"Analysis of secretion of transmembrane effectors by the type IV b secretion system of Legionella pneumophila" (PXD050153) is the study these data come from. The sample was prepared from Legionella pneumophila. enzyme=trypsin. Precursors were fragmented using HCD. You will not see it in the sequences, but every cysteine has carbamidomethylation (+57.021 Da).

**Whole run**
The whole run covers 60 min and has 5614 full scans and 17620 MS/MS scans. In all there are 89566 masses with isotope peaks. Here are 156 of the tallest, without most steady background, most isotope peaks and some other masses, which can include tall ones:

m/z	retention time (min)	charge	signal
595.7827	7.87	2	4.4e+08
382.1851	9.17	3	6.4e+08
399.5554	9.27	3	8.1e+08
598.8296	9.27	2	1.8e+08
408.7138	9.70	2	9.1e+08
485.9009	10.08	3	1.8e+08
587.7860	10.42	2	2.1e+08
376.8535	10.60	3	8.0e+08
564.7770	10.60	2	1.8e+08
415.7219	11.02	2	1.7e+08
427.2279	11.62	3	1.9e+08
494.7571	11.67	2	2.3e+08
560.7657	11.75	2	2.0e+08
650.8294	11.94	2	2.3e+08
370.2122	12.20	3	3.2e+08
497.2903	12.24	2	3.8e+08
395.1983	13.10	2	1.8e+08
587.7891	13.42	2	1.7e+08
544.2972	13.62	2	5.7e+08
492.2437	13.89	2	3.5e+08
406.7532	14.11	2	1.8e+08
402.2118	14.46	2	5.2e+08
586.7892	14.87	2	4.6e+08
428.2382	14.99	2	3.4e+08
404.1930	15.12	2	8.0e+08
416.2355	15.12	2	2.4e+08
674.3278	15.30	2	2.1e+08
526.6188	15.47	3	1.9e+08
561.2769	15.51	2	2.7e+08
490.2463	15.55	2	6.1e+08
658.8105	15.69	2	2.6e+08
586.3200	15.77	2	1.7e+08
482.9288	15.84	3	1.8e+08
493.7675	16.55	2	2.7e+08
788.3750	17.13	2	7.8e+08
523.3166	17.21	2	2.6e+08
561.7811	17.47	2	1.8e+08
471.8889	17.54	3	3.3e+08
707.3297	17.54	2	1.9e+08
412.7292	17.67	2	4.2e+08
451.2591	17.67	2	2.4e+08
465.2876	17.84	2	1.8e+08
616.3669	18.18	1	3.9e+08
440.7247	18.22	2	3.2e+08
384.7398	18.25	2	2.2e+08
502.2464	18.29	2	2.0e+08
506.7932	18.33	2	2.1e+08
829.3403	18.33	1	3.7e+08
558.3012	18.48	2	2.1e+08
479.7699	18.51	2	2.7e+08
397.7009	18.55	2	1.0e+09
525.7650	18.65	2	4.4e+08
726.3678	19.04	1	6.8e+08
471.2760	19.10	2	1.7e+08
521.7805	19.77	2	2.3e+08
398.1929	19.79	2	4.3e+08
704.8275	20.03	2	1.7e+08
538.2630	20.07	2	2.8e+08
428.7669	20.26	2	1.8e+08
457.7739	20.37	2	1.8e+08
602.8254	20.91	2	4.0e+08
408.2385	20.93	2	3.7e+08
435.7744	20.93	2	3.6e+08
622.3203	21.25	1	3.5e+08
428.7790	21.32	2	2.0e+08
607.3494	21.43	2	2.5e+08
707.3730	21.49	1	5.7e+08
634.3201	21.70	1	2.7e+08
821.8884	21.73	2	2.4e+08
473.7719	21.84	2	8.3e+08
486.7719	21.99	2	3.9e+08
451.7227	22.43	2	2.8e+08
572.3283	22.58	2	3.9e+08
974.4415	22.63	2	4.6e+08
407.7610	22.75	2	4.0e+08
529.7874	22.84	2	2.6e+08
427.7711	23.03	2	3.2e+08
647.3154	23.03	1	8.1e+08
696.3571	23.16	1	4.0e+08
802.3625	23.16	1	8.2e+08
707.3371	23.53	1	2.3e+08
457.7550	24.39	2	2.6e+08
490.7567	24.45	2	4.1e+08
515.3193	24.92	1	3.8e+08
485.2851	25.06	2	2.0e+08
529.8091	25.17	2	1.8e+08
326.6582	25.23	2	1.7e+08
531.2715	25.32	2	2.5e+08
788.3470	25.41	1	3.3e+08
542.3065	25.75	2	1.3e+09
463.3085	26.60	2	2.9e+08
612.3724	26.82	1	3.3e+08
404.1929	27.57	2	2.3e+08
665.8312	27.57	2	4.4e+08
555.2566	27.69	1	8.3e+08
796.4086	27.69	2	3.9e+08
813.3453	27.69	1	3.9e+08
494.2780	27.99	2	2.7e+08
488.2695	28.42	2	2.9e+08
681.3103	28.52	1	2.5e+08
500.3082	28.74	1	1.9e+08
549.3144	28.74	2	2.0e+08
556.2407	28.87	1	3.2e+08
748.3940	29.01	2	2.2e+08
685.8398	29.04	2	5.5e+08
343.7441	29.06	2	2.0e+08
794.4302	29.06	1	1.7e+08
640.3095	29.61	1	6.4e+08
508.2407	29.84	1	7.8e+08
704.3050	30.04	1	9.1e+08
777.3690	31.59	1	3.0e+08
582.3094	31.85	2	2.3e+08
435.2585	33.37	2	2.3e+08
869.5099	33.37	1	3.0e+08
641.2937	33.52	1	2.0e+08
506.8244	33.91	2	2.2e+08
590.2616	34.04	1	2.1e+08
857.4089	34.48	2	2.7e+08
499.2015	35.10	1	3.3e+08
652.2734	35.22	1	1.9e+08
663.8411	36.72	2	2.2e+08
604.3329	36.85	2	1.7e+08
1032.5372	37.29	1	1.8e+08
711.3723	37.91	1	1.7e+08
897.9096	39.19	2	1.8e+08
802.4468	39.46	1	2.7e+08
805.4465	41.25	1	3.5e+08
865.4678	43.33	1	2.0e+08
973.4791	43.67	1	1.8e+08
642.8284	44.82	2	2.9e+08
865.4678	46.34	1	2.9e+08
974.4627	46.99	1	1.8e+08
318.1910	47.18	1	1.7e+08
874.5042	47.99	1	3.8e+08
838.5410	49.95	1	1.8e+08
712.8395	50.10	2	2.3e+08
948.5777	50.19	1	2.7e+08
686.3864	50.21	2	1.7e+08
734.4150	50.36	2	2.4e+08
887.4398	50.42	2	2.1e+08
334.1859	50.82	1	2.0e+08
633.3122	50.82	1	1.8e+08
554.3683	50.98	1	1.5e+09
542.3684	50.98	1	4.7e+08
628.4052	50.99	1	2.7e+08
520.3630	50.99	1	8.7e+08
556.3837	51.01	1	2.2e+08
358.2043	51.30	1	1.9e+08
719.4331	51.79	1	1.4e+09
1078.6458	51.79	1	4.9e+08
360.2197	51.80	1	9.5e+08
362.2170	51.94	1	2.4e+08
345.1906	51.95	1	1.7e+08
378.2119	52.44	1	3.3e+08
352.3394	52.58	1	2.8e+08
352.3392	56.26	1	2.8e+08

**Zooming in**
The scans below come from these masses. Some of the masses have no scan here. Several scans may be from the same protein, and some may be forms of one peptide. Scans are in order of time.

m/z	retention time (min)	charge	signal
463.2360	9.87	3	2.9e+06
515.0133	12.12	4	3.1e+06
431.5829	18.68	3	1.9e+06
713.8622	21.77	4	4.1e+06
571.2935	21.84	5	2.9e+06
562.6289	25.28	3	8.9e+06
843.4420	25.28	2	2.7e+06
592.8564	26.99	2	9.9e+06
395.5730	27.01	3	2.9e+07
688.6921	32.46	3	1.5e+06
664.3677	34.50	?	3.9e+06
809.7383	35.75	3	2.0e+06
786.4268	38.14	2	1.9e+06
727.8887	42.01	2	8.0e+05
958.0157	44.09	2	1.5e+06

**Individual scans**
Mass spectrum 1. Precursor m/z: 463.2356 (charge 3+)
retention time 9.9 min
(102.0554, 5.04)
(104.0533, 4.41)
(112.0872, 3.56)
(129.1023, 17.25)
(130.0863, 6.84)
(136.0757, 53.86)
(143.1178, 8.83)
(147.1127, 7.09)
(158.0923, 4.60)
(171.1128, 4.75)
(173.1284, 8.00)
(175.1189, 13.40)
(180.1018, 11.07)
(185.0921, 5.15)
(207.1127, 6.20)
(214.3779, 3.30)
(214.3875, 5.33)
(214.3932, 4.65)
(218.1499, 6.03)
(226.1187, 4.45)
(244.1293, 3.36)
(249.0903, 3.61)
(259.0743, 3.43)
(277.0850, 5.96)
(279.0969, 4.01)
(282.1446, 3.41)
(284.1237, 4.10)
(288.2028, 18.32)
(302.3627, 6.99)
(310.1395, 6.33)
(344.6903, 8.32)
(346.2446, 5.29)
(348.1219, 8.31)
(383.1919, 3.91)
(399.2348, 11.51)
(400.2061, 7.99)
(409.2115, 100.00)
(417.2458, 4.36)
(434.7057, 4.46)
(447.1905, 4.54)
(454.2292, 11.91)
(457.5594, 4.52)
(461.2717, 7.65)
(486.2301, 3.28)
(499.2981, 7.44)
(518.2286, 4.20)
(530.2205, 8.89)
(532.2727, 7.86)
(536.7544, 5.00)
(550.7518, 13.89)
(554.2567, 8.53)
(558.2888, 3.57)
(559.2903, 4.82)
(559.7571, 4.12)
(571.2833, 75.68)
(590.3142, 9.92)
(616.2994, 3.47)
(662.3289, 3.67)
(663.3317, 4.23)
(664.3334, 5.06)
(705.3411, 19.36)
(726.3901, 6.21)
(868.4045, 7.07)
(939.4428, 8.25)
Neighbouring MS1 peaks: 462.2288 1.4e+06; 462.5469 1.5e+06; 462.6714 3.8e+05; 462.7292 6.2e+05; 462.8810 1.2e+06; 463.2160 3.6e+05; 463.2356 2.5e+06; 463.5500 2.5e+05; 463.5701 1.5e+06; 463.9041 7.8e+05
What each peak is: 175.1189 y1 | 288.2028 y2 | 417.2458 y3 | 532.2727 y4 | 344.6903 y5++ | 409.2115 y6++ | 559.7571 y9++ | 616.2994 y10++ | 399.2348 b3 | 571.2833 b5 | 486.2301 b8++ | 550.7518 b9++ | 158.0923 y1-NH3 | 400.2061 y6-H2O++ | 554.2567 b5-NH3 | 457.5594 parent-NH3+++ | 530.2205 int ERDE | 102.0554 immonium E | 112.0872 immonium R-NH3
Proposed sequence: RIEGDERDELR
Conf.: almost certain, 99%

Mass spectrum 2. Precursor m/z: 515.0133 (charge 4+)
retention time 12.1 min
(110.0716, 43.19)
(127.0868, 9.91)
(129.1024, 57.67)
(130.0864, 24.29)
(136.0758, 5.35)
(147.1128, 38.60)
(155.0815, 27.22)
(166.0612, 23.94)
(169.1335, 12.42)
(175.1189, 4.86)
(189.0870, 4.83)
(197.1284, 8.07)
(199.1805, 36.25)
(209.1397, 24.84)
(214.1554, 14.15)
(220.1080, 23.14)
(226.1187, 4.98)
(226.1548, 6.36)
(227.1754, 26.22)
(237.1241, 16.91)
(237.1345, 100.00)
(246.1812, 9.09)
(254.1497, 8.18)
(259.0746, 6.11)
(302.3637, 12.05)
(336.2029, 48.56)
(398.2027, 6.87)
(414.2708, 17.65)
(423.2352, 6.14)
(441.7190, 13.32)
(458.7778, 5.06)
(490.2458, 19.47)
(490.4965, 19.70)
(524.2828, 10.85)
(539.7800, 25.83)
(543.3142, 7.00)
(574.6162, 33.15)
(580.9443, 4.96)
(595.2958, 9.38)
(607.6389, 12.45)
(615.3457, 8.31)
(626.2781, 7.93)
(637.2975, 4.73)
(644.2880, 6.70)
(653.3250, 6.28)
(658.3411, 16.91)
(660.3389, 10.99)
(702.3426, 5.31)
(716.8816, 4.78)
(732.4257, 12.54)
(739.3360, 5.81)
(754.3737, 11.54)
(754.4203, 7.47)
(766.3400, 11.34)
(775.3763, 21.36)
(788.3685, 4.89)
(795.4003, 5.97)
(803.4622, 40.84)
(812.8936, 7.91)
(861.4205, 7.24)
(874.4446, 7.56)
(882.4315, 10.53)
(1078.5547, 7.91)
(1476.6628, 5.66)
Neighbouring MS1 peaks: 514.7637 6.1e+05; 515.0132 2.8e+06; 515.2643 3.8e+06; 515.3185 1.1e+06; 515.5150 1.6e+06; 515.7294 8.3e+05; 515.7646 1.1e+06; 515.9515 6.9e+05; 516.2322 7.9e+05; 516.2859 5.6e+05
What each peak is: 147.1128 y1 | 246.1812 y2 | 414.2708 y4 | 543.3142 y5 | 658.3411 y6 | 795.4003 y7 | 398.2027 y7++ | 882.4315 y8 | 441.7190 y8++ | 1078.5547 y10 | 539.7800 y10++ | 812.8936 y15++ | 861.4205 y16++ | 574.6162 y16+++ | 607.6389 y17+++ | 653.3250 y18+++ | 237.1345 b2 | 336.2029 b3 | 490.2458 b9++ | 580.9443 b16+++ | 129.1024 y1-H2O | 130.0864 y1-NH3 | 595.2958 y11-H2O++ | 209.1397 a2 | 169.1335 int VP-CO | 197.1284 int VP | 644.2880 int PSSDKE | 110.0716 immonium H
Proposed sequence: VHVPSSDKEPVSHDEPAVK
Conf.: almost certain, 99%

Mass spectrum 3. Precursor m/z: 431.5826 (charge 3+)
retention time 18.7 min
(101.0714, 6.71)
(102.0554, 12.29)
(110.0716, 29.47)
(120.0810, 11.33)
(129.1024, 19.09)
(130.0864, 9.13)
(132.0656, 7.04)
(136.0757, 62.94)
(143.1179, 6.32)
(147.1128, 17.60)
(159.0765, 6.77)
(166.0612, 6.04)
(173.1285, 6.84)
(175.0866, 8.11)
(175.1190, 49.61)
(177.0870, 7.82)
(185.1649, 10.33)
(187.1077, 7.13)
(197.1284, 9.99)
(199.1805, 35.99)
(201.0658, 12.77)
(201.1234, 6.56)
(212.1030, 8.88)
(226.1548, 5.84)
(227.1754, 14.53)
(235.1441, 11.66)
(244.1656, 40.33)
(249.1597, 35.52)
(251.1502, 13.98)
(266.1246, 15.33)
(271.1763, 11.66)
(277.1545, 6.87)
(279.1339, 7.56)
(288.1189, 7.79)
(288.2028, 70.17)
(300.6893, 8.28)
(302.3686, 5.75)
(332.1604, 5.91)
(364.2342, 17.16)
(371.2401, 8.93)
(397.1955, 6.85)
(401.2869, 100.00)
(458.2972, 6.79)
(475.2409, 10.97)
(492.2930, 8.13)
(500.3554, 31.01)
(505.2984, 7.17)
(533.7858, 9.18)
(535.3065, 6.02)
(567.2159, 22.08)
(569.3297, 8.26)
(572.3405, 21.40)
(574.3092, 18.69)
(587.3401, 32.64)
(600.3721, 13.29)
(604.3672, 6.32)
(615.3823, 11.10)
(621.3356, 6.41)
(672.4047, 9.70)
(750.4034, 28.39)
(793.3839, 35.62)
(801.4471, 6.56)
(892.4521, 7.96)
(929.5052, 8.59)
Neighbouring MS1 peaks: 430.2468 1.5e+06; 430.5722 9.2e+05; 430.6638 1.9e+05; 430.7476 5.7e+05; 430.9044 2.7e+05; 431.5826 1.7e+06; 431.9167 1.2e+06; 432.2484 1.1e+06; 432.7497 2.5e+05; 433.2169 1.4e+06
What each peak is: 175.1190 y1 | 288.2028 y2 | 401.2869 y3 | 500.3554 y4 | 615.3823 y5 | 672.4047 y6 | 801.4471 y7 | 929.5052 y8 | 533.7858 y9++ | 227.1754 b2 | 364.2342 b3 | 492.2930 b4 | 621.3356 b5 | 793.3839 b7 | 397.1955 b7++ | 892.4521 b8 | 271.1763 y2-NH3 | 199.1805 a2 | 251.1502 int IH | 266.1246 int HQ | 101.0714 immonium Q | 102.0554 immonium E | 110.0716 immonium H
Proposed sequence: LIHQEGDVIIR
Conf.: almost certain, 99%

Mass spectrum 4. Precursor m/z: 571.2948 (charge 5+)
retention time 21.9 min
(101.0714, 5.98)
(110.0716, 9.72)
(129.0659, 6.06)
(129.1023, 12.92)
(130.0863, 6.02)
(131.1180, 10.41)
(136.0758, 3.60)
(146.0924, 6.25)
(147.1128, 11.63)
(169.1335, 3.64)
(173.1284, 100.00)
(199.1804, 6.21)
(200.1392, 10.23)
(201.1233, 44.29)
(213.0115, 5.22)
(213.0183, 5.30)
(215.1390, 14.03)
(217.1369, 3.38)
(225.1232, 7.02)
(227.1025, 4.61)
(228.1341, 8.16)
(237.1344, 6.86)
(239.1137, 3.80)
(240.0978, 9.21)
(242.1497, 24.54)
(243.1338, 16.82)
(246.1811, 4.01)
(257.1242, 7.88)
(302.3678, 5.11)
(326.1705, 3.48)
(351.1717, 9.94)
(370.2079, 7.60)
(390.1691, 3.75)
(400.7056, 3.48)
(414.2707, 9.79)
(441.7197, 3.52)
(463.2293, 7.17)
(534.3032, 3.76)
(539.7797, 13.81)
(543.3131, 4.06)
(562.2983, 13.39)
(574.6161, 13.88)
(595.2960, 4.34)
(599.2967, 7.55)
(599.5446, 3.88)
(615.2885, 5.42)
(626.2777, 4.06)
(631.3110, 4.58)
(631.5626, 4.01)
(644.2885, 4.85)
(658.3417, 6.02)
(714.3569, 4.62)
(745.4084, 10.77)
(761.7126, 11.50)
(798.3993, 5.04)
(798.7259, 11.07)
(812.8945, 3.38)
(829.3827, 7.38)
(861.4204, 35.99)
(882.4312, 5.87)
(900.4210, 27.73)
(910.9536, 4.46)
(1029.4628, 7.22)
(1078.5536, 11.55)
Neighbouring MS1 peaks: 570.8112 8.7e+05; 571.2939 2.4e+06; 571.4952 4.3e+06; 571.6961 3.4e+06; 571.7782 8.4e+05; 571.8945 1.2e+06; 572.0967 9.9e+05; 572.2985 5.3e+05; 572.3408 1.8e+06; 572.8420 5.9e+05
Relative to scan 2, the neutral mass is about 795.41 Da heavier. Recurring here: scan 2's y6, y8, y8++, y10, y10++, y15++, y16++ and y16+++.
What each peak is: 147.1128 y1 | 246.1811 y2 | 414.2707 y4 | 543.3131 y5 | 658.3417 y6 | 882.4312 y8 | 441.7197 y8++ | 1078.5536 y10 | 539.7797 y10++ | 812.8945 y15++ | 861.4204 y16++ | 574.6161 y16+++ | 910.9536 y17++ | 761.7126 y21+++ | 201.1233 b2 | 129.1023 y1-H2O | 130.0863 y1-NH3 | 595.2960 y11-H2O++ | 173.1284 a2 | 227.1025 int PE | 237.1344 int VH | 242.1497 int IQ | 257.1242 int QQ | 326.1705 int PEV | 370.2079 int IQQ | 463.2293 int PEVH | 562.2983 int PEVHV | 644.2885 int PSSDKE | 101.0714 immonium Q | 110.0716 immonium H
Proposed sequence: SLIQQPEVHVPSSDKEPVSHDEPAVK
Conf.: highly likely, 90%

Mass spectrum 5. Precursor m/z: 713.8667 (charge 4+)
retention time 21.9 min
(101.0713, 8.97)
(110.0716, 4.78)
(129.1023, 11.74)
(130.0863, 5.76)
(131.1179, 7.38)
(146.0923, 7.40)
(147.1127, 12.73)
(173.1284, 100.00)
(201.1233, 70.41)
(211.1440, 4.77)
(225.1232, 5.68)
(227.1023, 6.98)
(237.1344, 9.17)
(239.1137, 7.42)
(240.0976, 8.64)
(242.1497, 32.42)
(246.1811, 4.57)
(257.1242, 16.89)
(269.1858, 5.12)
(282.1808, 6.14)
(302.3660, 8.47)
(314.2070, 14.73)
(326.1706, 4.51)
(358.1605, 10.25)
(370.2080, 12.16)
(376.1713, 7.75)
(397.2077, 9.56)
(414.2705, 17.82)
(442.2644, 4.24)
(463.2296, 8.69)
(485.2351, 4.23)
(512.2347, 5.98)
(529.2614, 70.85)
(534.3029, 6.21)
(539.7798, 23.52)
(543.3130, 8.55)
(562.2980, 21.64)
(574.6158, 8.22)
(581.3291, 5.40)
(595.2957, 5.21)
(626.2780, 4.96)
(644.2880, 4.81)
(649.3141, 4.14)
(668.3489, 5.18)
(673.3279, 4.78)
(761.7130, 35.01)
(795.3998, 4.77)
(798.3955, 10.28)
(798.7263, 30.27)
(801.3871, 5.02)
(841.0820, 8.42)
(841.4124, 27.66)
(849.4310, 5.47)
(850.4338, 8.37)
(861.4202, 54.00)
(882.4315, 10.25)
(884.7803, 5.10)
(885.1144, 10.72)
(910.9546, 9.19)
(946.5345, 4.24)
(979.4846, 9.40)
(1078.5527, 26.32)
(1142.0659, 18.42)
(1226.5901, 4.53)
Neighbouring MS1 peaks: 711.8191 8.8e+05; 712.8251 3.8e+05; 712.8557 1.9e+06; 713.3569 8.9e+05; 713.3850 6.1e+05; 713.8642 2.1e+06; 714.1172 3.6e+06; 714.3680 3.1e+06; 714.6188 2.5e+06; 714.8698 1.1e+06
Same neutral mass as scan 4, at another charge and at about the same time. Shared peaks include that scan's y5, y8, y10, y10++, y16++, y16+++, y17++ and y21+++.
What each peak is: 147.1127 y1 | 246.1811 y2 | 414.2705 y4 | 543.3130 y5 | 795.3998 y7 | 882.4315 y8 | 1078.5527 y10 | 539.7798 y10++ | 668.3489 y12++ | 861.4202 y16++ | 574.6158 y16+++ | 910.9546 y17++ | 979.4846 y18++ | 1142.0659 y21++ | 761.7130 y21+++ | 884.7803 y24+++ | 201.1233 b2 | 314.2070 b3 | 442.2644 b4 | 129.1023 y1-H2O | 130.0863 y1-NH3 | 595.2957 y11-H2O++ | 173.1284 a2 | 227.1023 int PE | 237.1344 int VH | 242.1497 int IQ | 257.1242 int QQ | 326.1706 int PEV | 370.2080 int IQQ | 397.2077 int EPAV | 463.2296 int PEVH | 562.2980 int PEVHV | 644.2880 int PSSDKE | 101.0713 immonium Q | 110.0716 immonium H | 885.1144 y24+++ M+1
Proposed sequence: SLIQQPEVHVPSSDKEPVSHDEPAVK
Conf.: almost certain, 99%

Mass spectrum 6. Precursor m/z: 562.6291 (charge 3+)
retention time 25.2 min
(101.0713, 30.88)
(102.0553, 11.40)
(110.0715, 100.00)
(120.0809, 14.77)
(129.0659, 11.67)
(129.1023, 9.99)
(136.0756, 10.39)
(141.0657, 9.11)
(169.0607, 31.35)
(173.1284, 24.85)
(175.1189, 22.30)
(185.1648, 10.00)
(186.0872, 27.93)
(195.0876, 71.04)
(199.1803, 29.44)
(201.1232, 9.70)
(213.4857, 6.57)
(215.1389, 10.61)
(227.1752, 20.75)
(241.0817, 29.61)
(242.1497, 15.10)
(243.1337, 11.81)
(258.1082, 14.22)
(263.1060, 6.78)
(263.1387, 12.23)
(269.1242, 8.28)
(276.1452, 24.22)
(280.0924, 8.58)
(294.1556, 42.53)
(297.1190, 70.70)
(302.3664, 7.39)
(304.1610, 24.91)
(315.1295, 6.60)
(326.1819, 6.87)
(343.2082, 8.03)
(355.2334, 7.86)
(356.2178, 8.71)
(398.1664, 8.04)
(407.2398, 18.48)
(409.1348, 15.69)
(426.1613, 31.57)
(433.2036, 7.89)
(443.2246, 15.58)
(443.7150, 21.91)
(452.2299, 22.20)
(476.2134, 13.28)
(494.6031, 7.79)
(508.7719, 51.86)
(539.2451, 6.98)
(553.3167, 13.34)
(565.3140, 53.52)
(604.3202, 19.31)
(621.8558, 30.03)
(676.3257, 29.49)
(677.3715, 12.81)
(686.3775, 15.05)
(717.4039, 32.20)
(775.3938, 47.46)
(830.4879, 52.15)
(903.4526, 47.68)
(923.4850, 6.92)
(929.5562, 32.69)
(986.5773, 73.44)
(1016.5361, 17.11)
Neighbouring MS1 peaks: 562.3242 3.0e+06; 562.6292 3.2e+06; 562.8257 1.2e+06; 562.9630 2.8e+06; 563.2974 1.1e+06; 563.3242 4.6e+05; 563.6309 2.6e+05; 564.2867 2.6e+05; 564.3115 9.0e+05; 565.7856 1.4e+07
What each peak is: 175.1189 y1 | 304.1610 y2 | 433.2036 y3 | 676.3257 y5 | 775.3938 y6 | 903.4526 y7 | 452.2299 y7++ | 1016.5361 y8 | 508.7719 y8++ | 565.3140 y9++ | 621.8558 y10++ | 686.3775 y11++ | 315.1295 b3 | 443.2246 y7-H2O++ | 443.7150 y7-NH3++ | 677.3715 y11-H2O++ | 169.0607 b2-H2O | 297.1190 b3-H2O | 426.1613 b4-H2O | 539.2451 b5-H2O | 102.0553 a1 | 355.2334 int LIQ | 356.2178 int ELL | 101.0713 immonium Q
Proposed sequence: EGQELLIQVDKEER
Conf.: almost certain, 99%

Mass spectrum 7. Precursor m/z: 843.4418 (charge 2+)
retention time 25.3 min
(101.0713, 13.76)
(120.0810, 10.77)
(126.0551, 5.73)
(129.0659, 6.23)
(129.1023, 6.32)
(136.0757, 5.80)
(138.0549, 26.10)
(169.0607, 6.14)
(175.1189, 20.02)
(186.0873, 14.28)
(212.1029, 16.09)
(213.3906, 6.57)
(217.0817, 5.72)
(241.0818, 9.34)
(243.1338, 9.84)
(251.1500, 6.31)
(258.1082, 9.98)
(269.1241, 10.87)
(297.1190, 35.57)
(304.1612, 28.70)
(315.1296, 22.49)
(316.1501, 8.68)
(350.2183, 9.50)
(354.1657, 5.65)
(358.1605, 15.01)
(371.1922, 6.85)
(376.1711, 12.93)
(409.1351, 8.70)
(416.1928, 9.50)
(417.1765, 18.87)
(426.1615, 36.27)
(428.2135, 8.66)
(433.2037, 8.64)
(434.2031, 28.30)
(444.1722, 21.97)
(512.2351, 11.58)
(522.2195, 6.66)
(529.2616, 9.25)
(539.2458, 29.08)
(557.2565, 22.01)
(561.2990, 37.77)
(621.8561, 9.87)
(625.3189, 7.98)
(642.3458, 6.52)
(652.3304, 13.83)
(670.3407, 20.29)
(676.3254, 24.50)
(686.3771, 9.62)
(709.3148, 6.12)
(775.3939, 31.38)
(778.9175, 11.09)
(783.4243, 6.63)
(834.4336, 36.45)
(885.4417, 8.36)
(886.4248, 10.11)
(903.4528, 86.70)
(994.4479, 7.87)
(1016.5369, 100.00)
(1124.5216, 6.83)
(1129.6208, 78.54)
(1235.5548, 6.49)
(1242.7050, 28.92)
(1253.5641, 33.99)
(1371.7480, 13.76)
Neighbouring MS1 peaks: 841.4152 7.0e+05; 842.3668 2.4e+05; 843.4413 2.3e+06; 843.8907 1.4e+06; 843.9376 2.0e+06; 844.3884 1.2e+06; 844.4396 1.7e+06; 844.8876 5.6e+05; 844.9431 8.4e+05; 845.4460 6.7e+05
Same neutral mass as scan 6, in a different charge state and at about the same time. Shared peaks include that scan's y2, y3, y5, y6, y7, y8, y10++ and y11++.
What each peak is: 175.1189 y1 | 304.1612 y2 | 433.2037 y3 | 561.2990 y4 | 676.3254 y5 | 775.3939 y6 | 903.4528 y7 | 1016.5369 y8 | 1129.6208 y9 | 1242.7050 y10 | 621.8561 y10++ | 1371.7480 y11 | 686.3771 y11++ | 778.9175 y13++ | 315.1296 b3 | 444.1722 b4 | 557.2565 b5 | 670.3407 b6 | 783.4243 b7 | 885.4417 y7-H2O | 886.4248 y7-NH3 | 169.0607 b2-H2O | 297.1190 b3-H2O | 426.1615 b4-H2O | 539.2458 b5-H2O | 652.3304 b6-H2O | 529.2616 a5 | 642.3458 a6 | 834.4336 parent-H2O++ | 186.0873 int GQ | 243.1338 int EL | 258.1082 int QE | 371.1922 int QEL | 428.2135 int GQEL | 101.0713 immonium Q
Proposed sequence: EGQELLIQVDKEER
Conf.: almost certain, 99%

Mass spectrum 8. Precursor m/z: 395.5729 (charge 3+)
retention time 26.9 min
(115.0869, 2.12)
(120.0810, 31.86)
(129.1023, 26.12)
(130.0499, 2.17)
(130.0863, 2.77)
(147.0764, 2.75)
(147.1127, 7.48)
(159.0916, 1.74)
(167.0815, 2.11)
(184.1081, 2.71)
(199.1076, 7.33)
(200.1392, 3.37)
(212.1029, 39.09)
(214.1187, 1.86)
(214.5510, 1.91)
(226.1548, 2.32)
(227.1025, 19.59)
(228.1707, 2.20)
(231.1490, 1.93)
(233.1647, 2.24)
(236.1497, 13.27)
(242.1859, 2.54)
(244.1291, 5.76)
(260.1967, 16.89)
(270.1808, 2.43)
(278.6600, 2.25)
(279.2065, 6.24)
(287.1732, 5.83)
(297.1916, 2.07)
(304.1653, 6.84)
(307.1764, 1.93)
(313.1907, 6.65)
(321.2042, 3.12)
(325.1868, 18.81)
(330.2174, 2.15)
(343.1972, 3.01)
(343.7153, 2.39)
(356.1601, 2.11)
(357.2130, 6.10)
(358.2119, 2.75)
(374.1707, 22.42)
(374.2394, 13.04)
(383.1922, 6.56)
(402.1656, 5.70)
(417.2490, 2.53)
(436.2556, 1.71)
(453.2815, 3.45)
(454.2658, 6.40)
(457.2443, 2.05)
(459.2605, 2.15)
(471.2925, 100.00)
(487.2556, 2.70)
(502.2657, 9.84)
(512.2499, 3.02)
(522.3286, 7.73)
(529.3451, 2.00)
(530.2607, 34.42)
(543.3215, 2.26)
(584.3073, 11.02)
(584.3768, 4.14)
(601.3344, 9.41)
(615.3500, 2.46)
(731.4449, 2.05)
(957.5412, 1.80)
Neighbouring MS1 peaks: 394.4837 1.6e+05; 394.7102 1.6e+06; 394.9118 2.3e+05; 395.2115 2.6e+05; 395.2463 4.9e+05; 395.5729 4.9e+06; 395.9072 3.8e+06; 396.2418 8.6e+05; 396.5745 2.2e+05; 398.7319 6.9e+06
What each peak is: 147.1127 y1 | 260.1967 y2 | 374.2394 y3 | 471.2925 y4 | 236.1497 y4++ | 584.3768 y5 | 731.4449 y6 | 957.5412 y8 | 543.3215 y9++ | 228.1707 b2 | 454.2658 b4 | 601.3344 b5 | 129.1023 y1-H2O | 130.0863 y1-NH3 | 242.1859 y2-H2O | 357.2130 y3-NH3 | 453.2815 y4-H2O | 436.2556 b4-H2O | 584.3073 b5-NH3 | 184.1081 int PN-CO | 199.1076 int PE-CO | 212.1029 int PN | 226.1548 int KP | 227.1025 int PE | 325.1868 int LPN | 356.1601 int PEF-H2O | 358.2119 int FLP | 374.1707 int PEF | 487.2556 int PEFL | 502.2657 int KPEF | 120.0810 immonium F
Proposed sequence: VKPEFLPNLK
Conf.: almost certain, 99%

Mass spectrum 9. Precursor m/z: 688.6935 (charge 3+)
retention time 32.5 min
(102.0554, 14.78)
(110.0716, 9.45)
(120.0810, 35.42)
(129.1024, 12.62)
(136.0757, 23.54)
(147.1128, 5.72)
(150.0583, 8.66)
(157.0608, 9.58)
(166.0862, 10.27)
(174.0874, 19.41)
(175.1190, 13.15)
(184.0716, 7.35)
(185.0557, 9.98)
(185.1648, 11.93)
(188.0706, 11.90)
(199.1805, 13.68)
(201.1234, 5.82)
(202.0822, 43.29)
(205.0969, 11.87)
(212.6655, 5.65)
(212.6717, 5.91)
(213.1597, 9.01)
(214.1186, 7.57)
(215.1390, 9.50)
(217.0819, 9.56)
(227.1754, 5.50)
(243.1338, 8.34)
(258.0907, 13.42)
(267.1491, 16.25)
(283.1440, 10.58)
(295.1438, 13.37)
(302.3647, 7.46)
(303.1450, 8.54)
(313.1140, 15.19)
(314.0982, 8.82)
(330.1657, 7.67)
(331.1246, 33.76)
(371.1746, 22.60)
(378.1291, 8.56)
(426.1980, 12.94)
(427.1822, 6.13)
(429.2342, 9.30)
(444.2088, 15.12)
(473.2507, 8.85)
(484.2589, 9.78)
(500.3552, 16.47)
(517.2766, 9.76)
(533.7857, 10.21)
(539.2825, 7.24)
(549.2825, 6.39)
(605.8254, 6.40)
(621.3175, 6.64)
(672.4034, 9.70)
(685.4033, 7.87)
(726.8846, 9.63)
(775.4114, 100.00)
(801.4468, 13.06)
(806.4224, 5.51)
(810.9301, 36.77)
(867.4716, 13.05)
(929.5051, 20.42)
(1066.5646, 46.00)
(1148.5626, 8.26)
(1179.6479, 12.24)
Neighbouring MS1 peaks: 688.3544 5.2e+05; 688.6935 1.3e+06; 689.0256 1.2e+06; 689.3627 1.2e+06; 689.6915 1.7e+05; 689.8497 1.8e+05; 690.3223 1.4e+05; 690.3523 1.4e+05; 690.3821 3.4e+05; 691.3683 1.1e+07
Compared with scan 3, this peptide measures about 771.33 Da heavier. The peaks in common include that scan's y1, y4, y6, y7, y8 and y9++.
What each peak is: 175.1190 y1 | 500.3552 y4 | 672.4034 y6 | 801.4468 y7 | 929.5051 y8 | 1066.5646 y9 | 533.7857 y9++ | 1179.6479 y10 | 726.8846 y12++ | 775.4114 y13++ | 810.9301 y14++ | 867.4716 y15++ | 202.0822 b2 | 331.1246 b3 | 444.2088 b4 | 184.0716 b2-H2O | 185.0557 b2-NH3 | 313.1140 b3-H2O | 314.0982 b3-NH3 | 426.1980 b4-H2O | 427.1822 b4-NH3 | 174.0874 a2 | 185.1648 int VI-CO | 199.1805 int LI-CO | 213.1597 int VI | 215.1390 int EL-CO | 217.0819 int SE | 227.1754 int LI | 243.1338 int EL | 258.0907 int PC | 330.1657 int SEL | 371.1746 int PCL | 484.2589 int PCLI | 621.3175 int PCLIH | 102.0554 immonium E | 110.0716 immonium H
Proposed sequence: NSELAPCLIHQEGDVIIR
Conf.: almost certain, 99%

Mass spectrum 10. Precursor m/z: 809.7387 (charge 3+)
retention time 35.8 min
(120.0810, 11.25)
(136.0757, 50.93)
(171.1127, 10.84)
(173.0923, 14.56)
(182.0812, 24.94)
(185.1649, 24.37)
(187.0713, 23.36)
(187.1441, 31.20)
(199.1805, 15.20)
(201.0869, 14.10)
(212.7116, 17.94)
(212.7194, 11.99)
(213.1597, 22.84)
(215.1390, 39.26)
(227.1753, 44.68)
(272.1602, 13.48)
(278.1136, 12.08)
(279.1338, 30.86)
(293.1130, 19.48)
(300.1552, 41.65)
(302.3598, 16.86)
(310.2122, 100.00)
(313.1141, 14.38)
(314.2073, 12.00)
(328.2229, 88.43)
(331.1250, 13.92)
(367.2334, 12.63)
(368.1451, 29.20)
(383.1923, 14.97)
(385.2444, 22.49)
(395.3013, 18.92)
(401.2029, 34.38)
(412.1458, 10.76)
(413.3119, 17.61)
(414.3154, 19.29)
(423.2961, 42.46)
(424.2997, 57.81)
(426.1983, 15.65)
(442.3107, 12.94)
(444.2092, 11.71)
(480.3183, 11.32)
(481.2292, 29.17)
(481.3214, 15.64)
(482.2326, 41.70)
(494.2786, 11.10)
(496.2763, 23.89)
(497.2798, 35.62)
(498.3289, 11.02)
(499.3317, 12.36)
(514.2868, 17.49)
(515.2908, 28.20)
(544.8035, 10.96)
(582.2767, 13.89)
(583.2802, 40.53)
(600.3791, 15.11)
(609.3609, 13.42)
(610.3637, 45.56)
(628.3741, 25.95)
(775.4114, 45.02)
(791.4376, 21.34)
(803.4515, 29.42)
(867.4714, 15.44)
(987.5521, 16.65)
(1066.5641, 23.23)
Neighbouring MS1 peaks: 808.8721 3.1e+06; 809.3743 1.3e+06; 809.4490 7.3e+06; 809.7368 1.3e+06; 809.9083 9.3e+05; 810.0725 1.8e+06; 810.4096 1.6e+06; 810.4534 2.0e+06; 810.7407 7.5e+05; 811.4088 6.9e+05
Against scan 9, this peptide measures about 363.14 Da heavier. Recurring here: scan 9's y9, y13++ and y15++.
What each peak is: 1066.5641 y9 | 775.4114 y13++ | 867.4714 y15++ | 201.0869 b2 | 173.0923 a2 | 136.0757 immonium Y
Proposed sequence: EAYNSELAPCLIHQEGDVIIR
Conf.: about even, 60%

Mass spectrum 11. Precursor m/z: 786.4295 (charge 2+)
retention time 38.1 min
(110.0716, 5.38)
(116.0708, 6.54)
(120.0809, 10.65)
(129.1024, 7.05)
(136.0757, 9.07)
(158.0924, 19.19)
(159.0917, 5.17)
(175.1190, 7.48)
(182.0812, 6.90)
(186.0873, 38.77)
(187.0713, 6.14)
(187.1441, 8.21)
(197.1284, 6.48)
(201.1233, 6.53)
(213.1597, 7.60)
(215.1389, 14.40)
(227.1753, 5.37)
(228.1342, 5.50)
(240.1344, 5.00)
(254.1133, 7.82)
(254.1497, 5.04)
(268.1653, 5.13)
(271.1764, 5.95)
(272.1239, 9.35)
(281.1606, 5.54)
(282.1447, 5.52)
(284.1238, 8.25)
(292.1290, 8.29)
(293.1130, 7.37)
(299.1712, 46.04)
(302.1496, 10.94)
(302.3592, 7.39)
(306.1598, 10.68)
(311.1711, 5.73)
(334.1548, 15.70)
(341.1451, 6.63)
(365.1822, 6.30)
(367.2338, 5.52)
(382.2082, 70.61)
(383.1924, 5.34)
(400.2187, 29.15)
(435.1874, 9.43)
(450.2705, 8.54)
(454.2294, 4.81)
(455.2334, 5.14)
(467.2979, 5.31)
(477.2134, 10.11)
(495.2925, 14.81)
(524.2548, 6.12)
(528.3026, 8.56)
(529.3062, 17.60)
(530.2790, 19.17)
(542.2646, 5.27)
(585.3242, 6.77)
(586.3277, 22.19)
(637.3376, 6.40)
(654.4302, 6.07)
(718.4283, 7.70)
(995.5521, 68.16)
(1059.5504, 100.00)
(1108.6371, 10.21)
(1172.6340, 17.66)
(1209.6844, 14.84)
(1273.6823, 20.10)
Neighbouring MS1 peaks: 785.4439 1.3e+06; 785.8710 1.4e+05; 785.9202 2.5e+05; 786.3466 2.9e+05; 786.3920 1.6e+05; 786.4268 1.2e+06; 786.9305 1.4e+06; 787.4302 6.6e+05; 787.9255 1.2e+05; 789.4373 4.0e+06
What each peak is: 175.1190 y1 | 718.4283 y6 | 1059.5504 y9 | 530.2790 y9++ | 1172.6340 y10 | 1273.6823 y11 | 186.0873 b2 | 299.1712 b3 | 400.2187 b4 | 654.4302 y6-CH4SO | 995.5521 y9-CH4SO | 1108.6371 y10-CH4SO | 1209.6844 y11-CH4SO | 281.1606 b3-H2O | 282.1447 b3-NH3 | 382.2082 b4-H2O | 383.1924 b4-NH3 | 495.2925 b5-H2O | 158.0924 a2 | 271.1764 a3 | 187.1441 int LT-CO | 197.1284 int LT-H2O | 215.1389 int LT | 227.1753 int LI
Proposed sequence: NALTLPEDM[Oxidation]GLIIR
Conf.: highly likely, 90%

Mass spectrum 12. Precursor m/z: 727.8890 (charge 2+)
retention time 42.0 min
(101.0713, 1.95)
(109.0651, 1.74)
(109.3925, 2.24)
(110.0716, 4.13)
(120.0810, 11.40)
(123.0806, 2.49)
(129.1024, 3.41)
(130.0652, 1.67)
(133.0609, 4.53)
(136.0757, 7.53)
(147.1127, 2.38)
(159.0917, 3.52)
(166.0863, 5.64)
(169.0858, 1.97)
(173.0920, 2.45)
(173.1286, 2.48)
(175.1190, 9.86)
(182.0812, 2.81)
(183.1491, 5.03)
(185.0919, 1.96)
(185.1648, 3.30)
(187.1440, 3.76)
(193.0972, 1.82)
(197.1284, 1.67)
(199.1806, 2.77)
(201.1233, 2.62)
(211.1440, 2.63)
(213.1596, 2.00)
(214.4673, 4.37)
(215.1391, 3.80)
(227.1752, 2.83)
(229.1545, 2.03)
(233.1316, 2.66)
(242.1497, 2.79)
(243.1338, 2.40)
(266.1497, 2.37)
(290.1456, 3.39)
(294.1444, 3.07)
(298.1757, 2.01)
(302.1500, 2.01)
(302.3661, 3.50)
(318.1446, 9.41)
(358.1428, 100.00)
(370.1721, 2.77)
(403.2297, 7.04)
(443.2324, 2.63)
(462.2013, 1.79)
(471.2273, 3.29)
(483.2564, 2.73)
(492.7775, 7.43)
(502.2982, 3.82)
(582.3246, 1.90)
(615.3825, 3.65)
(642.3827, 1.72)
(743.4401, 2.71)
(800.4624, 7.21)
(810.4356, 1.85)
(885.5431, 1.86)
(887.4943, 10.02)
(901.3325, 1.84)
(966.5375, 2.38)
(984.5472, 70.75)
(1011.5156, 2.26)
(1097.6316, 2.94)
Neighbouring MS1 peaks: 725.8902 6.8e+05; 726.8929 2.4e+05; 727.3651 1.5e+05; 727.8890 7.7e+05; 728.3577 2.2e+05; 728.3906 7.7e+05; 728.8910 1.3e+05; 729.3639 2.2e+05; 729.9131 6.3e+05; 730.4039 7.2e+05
What each peak is: 175.1190 y1 | 290.1456 y2 | 403.2297 y3 | 502.2982 y4 | 615.3825 y5 | 743.4401 y7 | 800.4624 y8 | 887.4943 y9 | 984.5472 y10 | 492.7775 y10++ | 1097.6316 y11 | 358.1428 b3 | 471.2273 b4 | 966.5375 y10-H2O | 193.0972 b2-H2O | 294.1444 b3-CH4SO | 443.2324 a4 | 183.1491 int LP-CO | 185.0919 int PS | 185.1648 int LV-CO | 211.1440 int LP | 213.1596 int LV | 242.1497 int GAL | 298.1757 int LPS | 370.1721 int PSGGA | 483.2564 int PSGGAL | 101.0713 immonium Q
Proposed sequence: [Gln->pyro-Glu]-QVM[Oxidation]LPSGGALVIDR
Conf.: almost certain, 99%

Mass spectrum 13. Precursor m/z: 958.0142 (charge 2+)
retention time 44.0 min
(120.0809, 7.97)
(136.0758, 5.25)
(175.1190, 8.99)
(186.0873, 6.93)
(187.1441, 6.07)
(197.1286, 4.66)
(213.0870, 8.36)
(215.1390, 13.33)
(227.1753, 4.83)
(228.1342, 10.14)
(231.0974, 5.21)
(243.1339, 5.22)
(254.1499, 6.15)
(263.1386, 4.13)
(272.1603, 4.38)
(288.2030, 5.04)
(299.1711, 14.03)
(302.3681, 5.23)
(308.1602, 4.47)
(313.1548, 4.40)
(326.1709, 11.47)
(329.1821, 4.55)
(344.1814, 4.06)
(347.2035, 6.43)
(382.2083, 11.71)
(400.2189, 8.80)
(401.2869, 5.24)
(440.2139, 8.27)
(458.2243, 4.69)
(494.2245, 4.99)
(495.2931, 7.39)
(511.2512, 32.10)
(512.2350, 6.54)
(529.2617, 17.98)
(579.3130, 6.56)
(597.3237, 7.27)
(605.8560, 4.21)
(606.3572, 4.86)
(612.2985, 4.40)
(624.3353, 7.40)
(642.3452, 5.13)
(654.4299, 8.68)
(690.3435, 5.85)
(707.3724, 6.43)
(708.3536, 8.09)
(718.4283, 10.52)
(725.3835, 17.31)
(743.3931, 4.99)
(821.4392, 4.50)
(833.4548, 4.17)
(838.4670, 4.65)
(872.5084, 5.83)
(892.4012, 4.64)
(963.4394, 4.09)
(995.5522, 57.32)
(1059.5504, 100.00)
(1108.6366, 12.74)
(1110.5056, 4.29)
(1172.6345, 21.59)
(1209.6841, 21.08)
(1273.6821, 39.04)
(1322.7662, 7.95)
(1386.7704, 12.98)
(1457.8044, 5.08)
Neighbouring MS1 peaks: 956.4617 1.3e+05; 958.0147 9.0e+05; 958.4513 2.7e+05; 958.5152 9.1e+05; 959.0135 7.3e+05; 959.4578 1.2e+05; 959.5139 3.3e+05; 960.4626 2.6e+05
Compared with scan 11, this peptide measures about 343.17 Da heavier. Shared peaks include scan 11's y1, y6, y9, y10 and y11. Shifted by that mass: that scan's b2 to 529.2617 (b5 here), b3 to 642.3452 (b6 here), b4 to 743.3931 (b7 here).
What each peak is: 175.1190 y1 | 288.2030 y2 | 401.2869 y3 | 718.4283 y6 | 833.4548 y7 | 1059.5504 y9 | 1172.6345 y10 | 1273.6821 y11 | 1386.7704 y12 | 1457.8044 y13 | 231.0974 b2 | 344.1814 b3 | 458.2243 b4 | 529.2617 b5 | 642.3452 b6 | 743.3931 b7 | 654.4299 y6-CH4SO | 995.5522 y9-CH4SO | 1108.6366 y10-CH4SO | 1209.6841 y11-CH4SO | 1322.7662 y12-CH4SO | 213.0870 b2-H2O | 326.1709 b3-H2O | 440.2139 b4-H2O | 511.2512 b5-H2O | 512.2350 b5-NH3 | 624.3353 b6-H2O | 725.3835 b7-H2O | 838.4670 b8-H2O | 186.0873 int NA | 187.1441 int TL-CO | 197.1286 int TL-H2O | 215.1390 int TL | 227.1753 int LI | 228.1342 int LN | 299.1711 int LNA | 329.1821 int TLN | 400.2189 int TLNA
Proposed sequence: ETLNALTLPEDM[Oxidation]GLIIR
Conf.: almost certain, 99%

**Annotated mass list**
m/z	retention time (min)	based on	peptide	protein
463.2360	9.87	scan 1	RIEGDERDELR	Ribonuclease G (A0AAN5PEY8)
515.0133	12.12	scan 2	VHVPSSDKEPVSHDEPAVK	Ribonuclease G (A0AAN5PEY8)
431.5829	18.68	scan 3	LIHQEGDVIIR	Ribonuclease G (A0AAN5PEY8)
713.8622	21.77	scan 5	SLIQQPEVHVPSSDKEPVSHDEPAVK	Ribonuclease G (A0AAN5PEY8)
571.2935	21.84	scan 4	SLIQQPEVHVPSSDKEPVSHDEPAVK	Ribonuclease G (A0AAN5PEY8)
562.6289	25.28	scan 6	EGQELLIQVDKEER	Ribonuclease G (A0AAN5PEY8)
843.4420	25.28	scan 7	EGQELLIQVDKEER	Ribonuclease G (A0AAN5PEY8)
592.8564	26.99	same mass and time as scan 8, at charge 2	VKPEFLPNLK	Ribonuclease G (A0AAN5PEY8)
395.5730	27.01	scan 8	VKPEFLPNLK	Ribonuclease G (A0AAN5PEY8)
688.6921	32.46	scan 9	NSELAPCLIHQEGDVIIR	Ribonuclease G (A0AAN5PEY8)
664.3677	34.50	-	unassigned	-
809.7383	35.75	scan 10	EAYNSELAPCLIHQEGDVIIR (uncertain)	Ribonuclease G (A0AAN5PEY8), if the peptide is right
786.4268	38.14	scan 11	NALTLPEDM[Oxidation]GLIIR	Ribonuclease G (A0AAN5PEY8)
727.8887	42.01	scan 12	[Gln->pyro-Glu]-QVM[Oxidation]LPSGGALVIDR	Ribonuclease G (A0AAN5PEY8)
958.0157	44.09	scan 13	ETLNALTLPEDM[Oxidation]GLIIR	Ribonuclease G (A0AAN5PEY8)

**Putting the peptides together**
- Scans 1, 2, 3, 4, 5, 6, 7, 8, 9, 11, 12 and 13: 10 peptides of Ribonuclease G (JBJ86_05475, A0AAN5PEY8). These scans cover residues 102-115, 148-175, 205-222, 253-262, 287-300 and 507-532 of its 667 residues. Scan 10 may belong here too.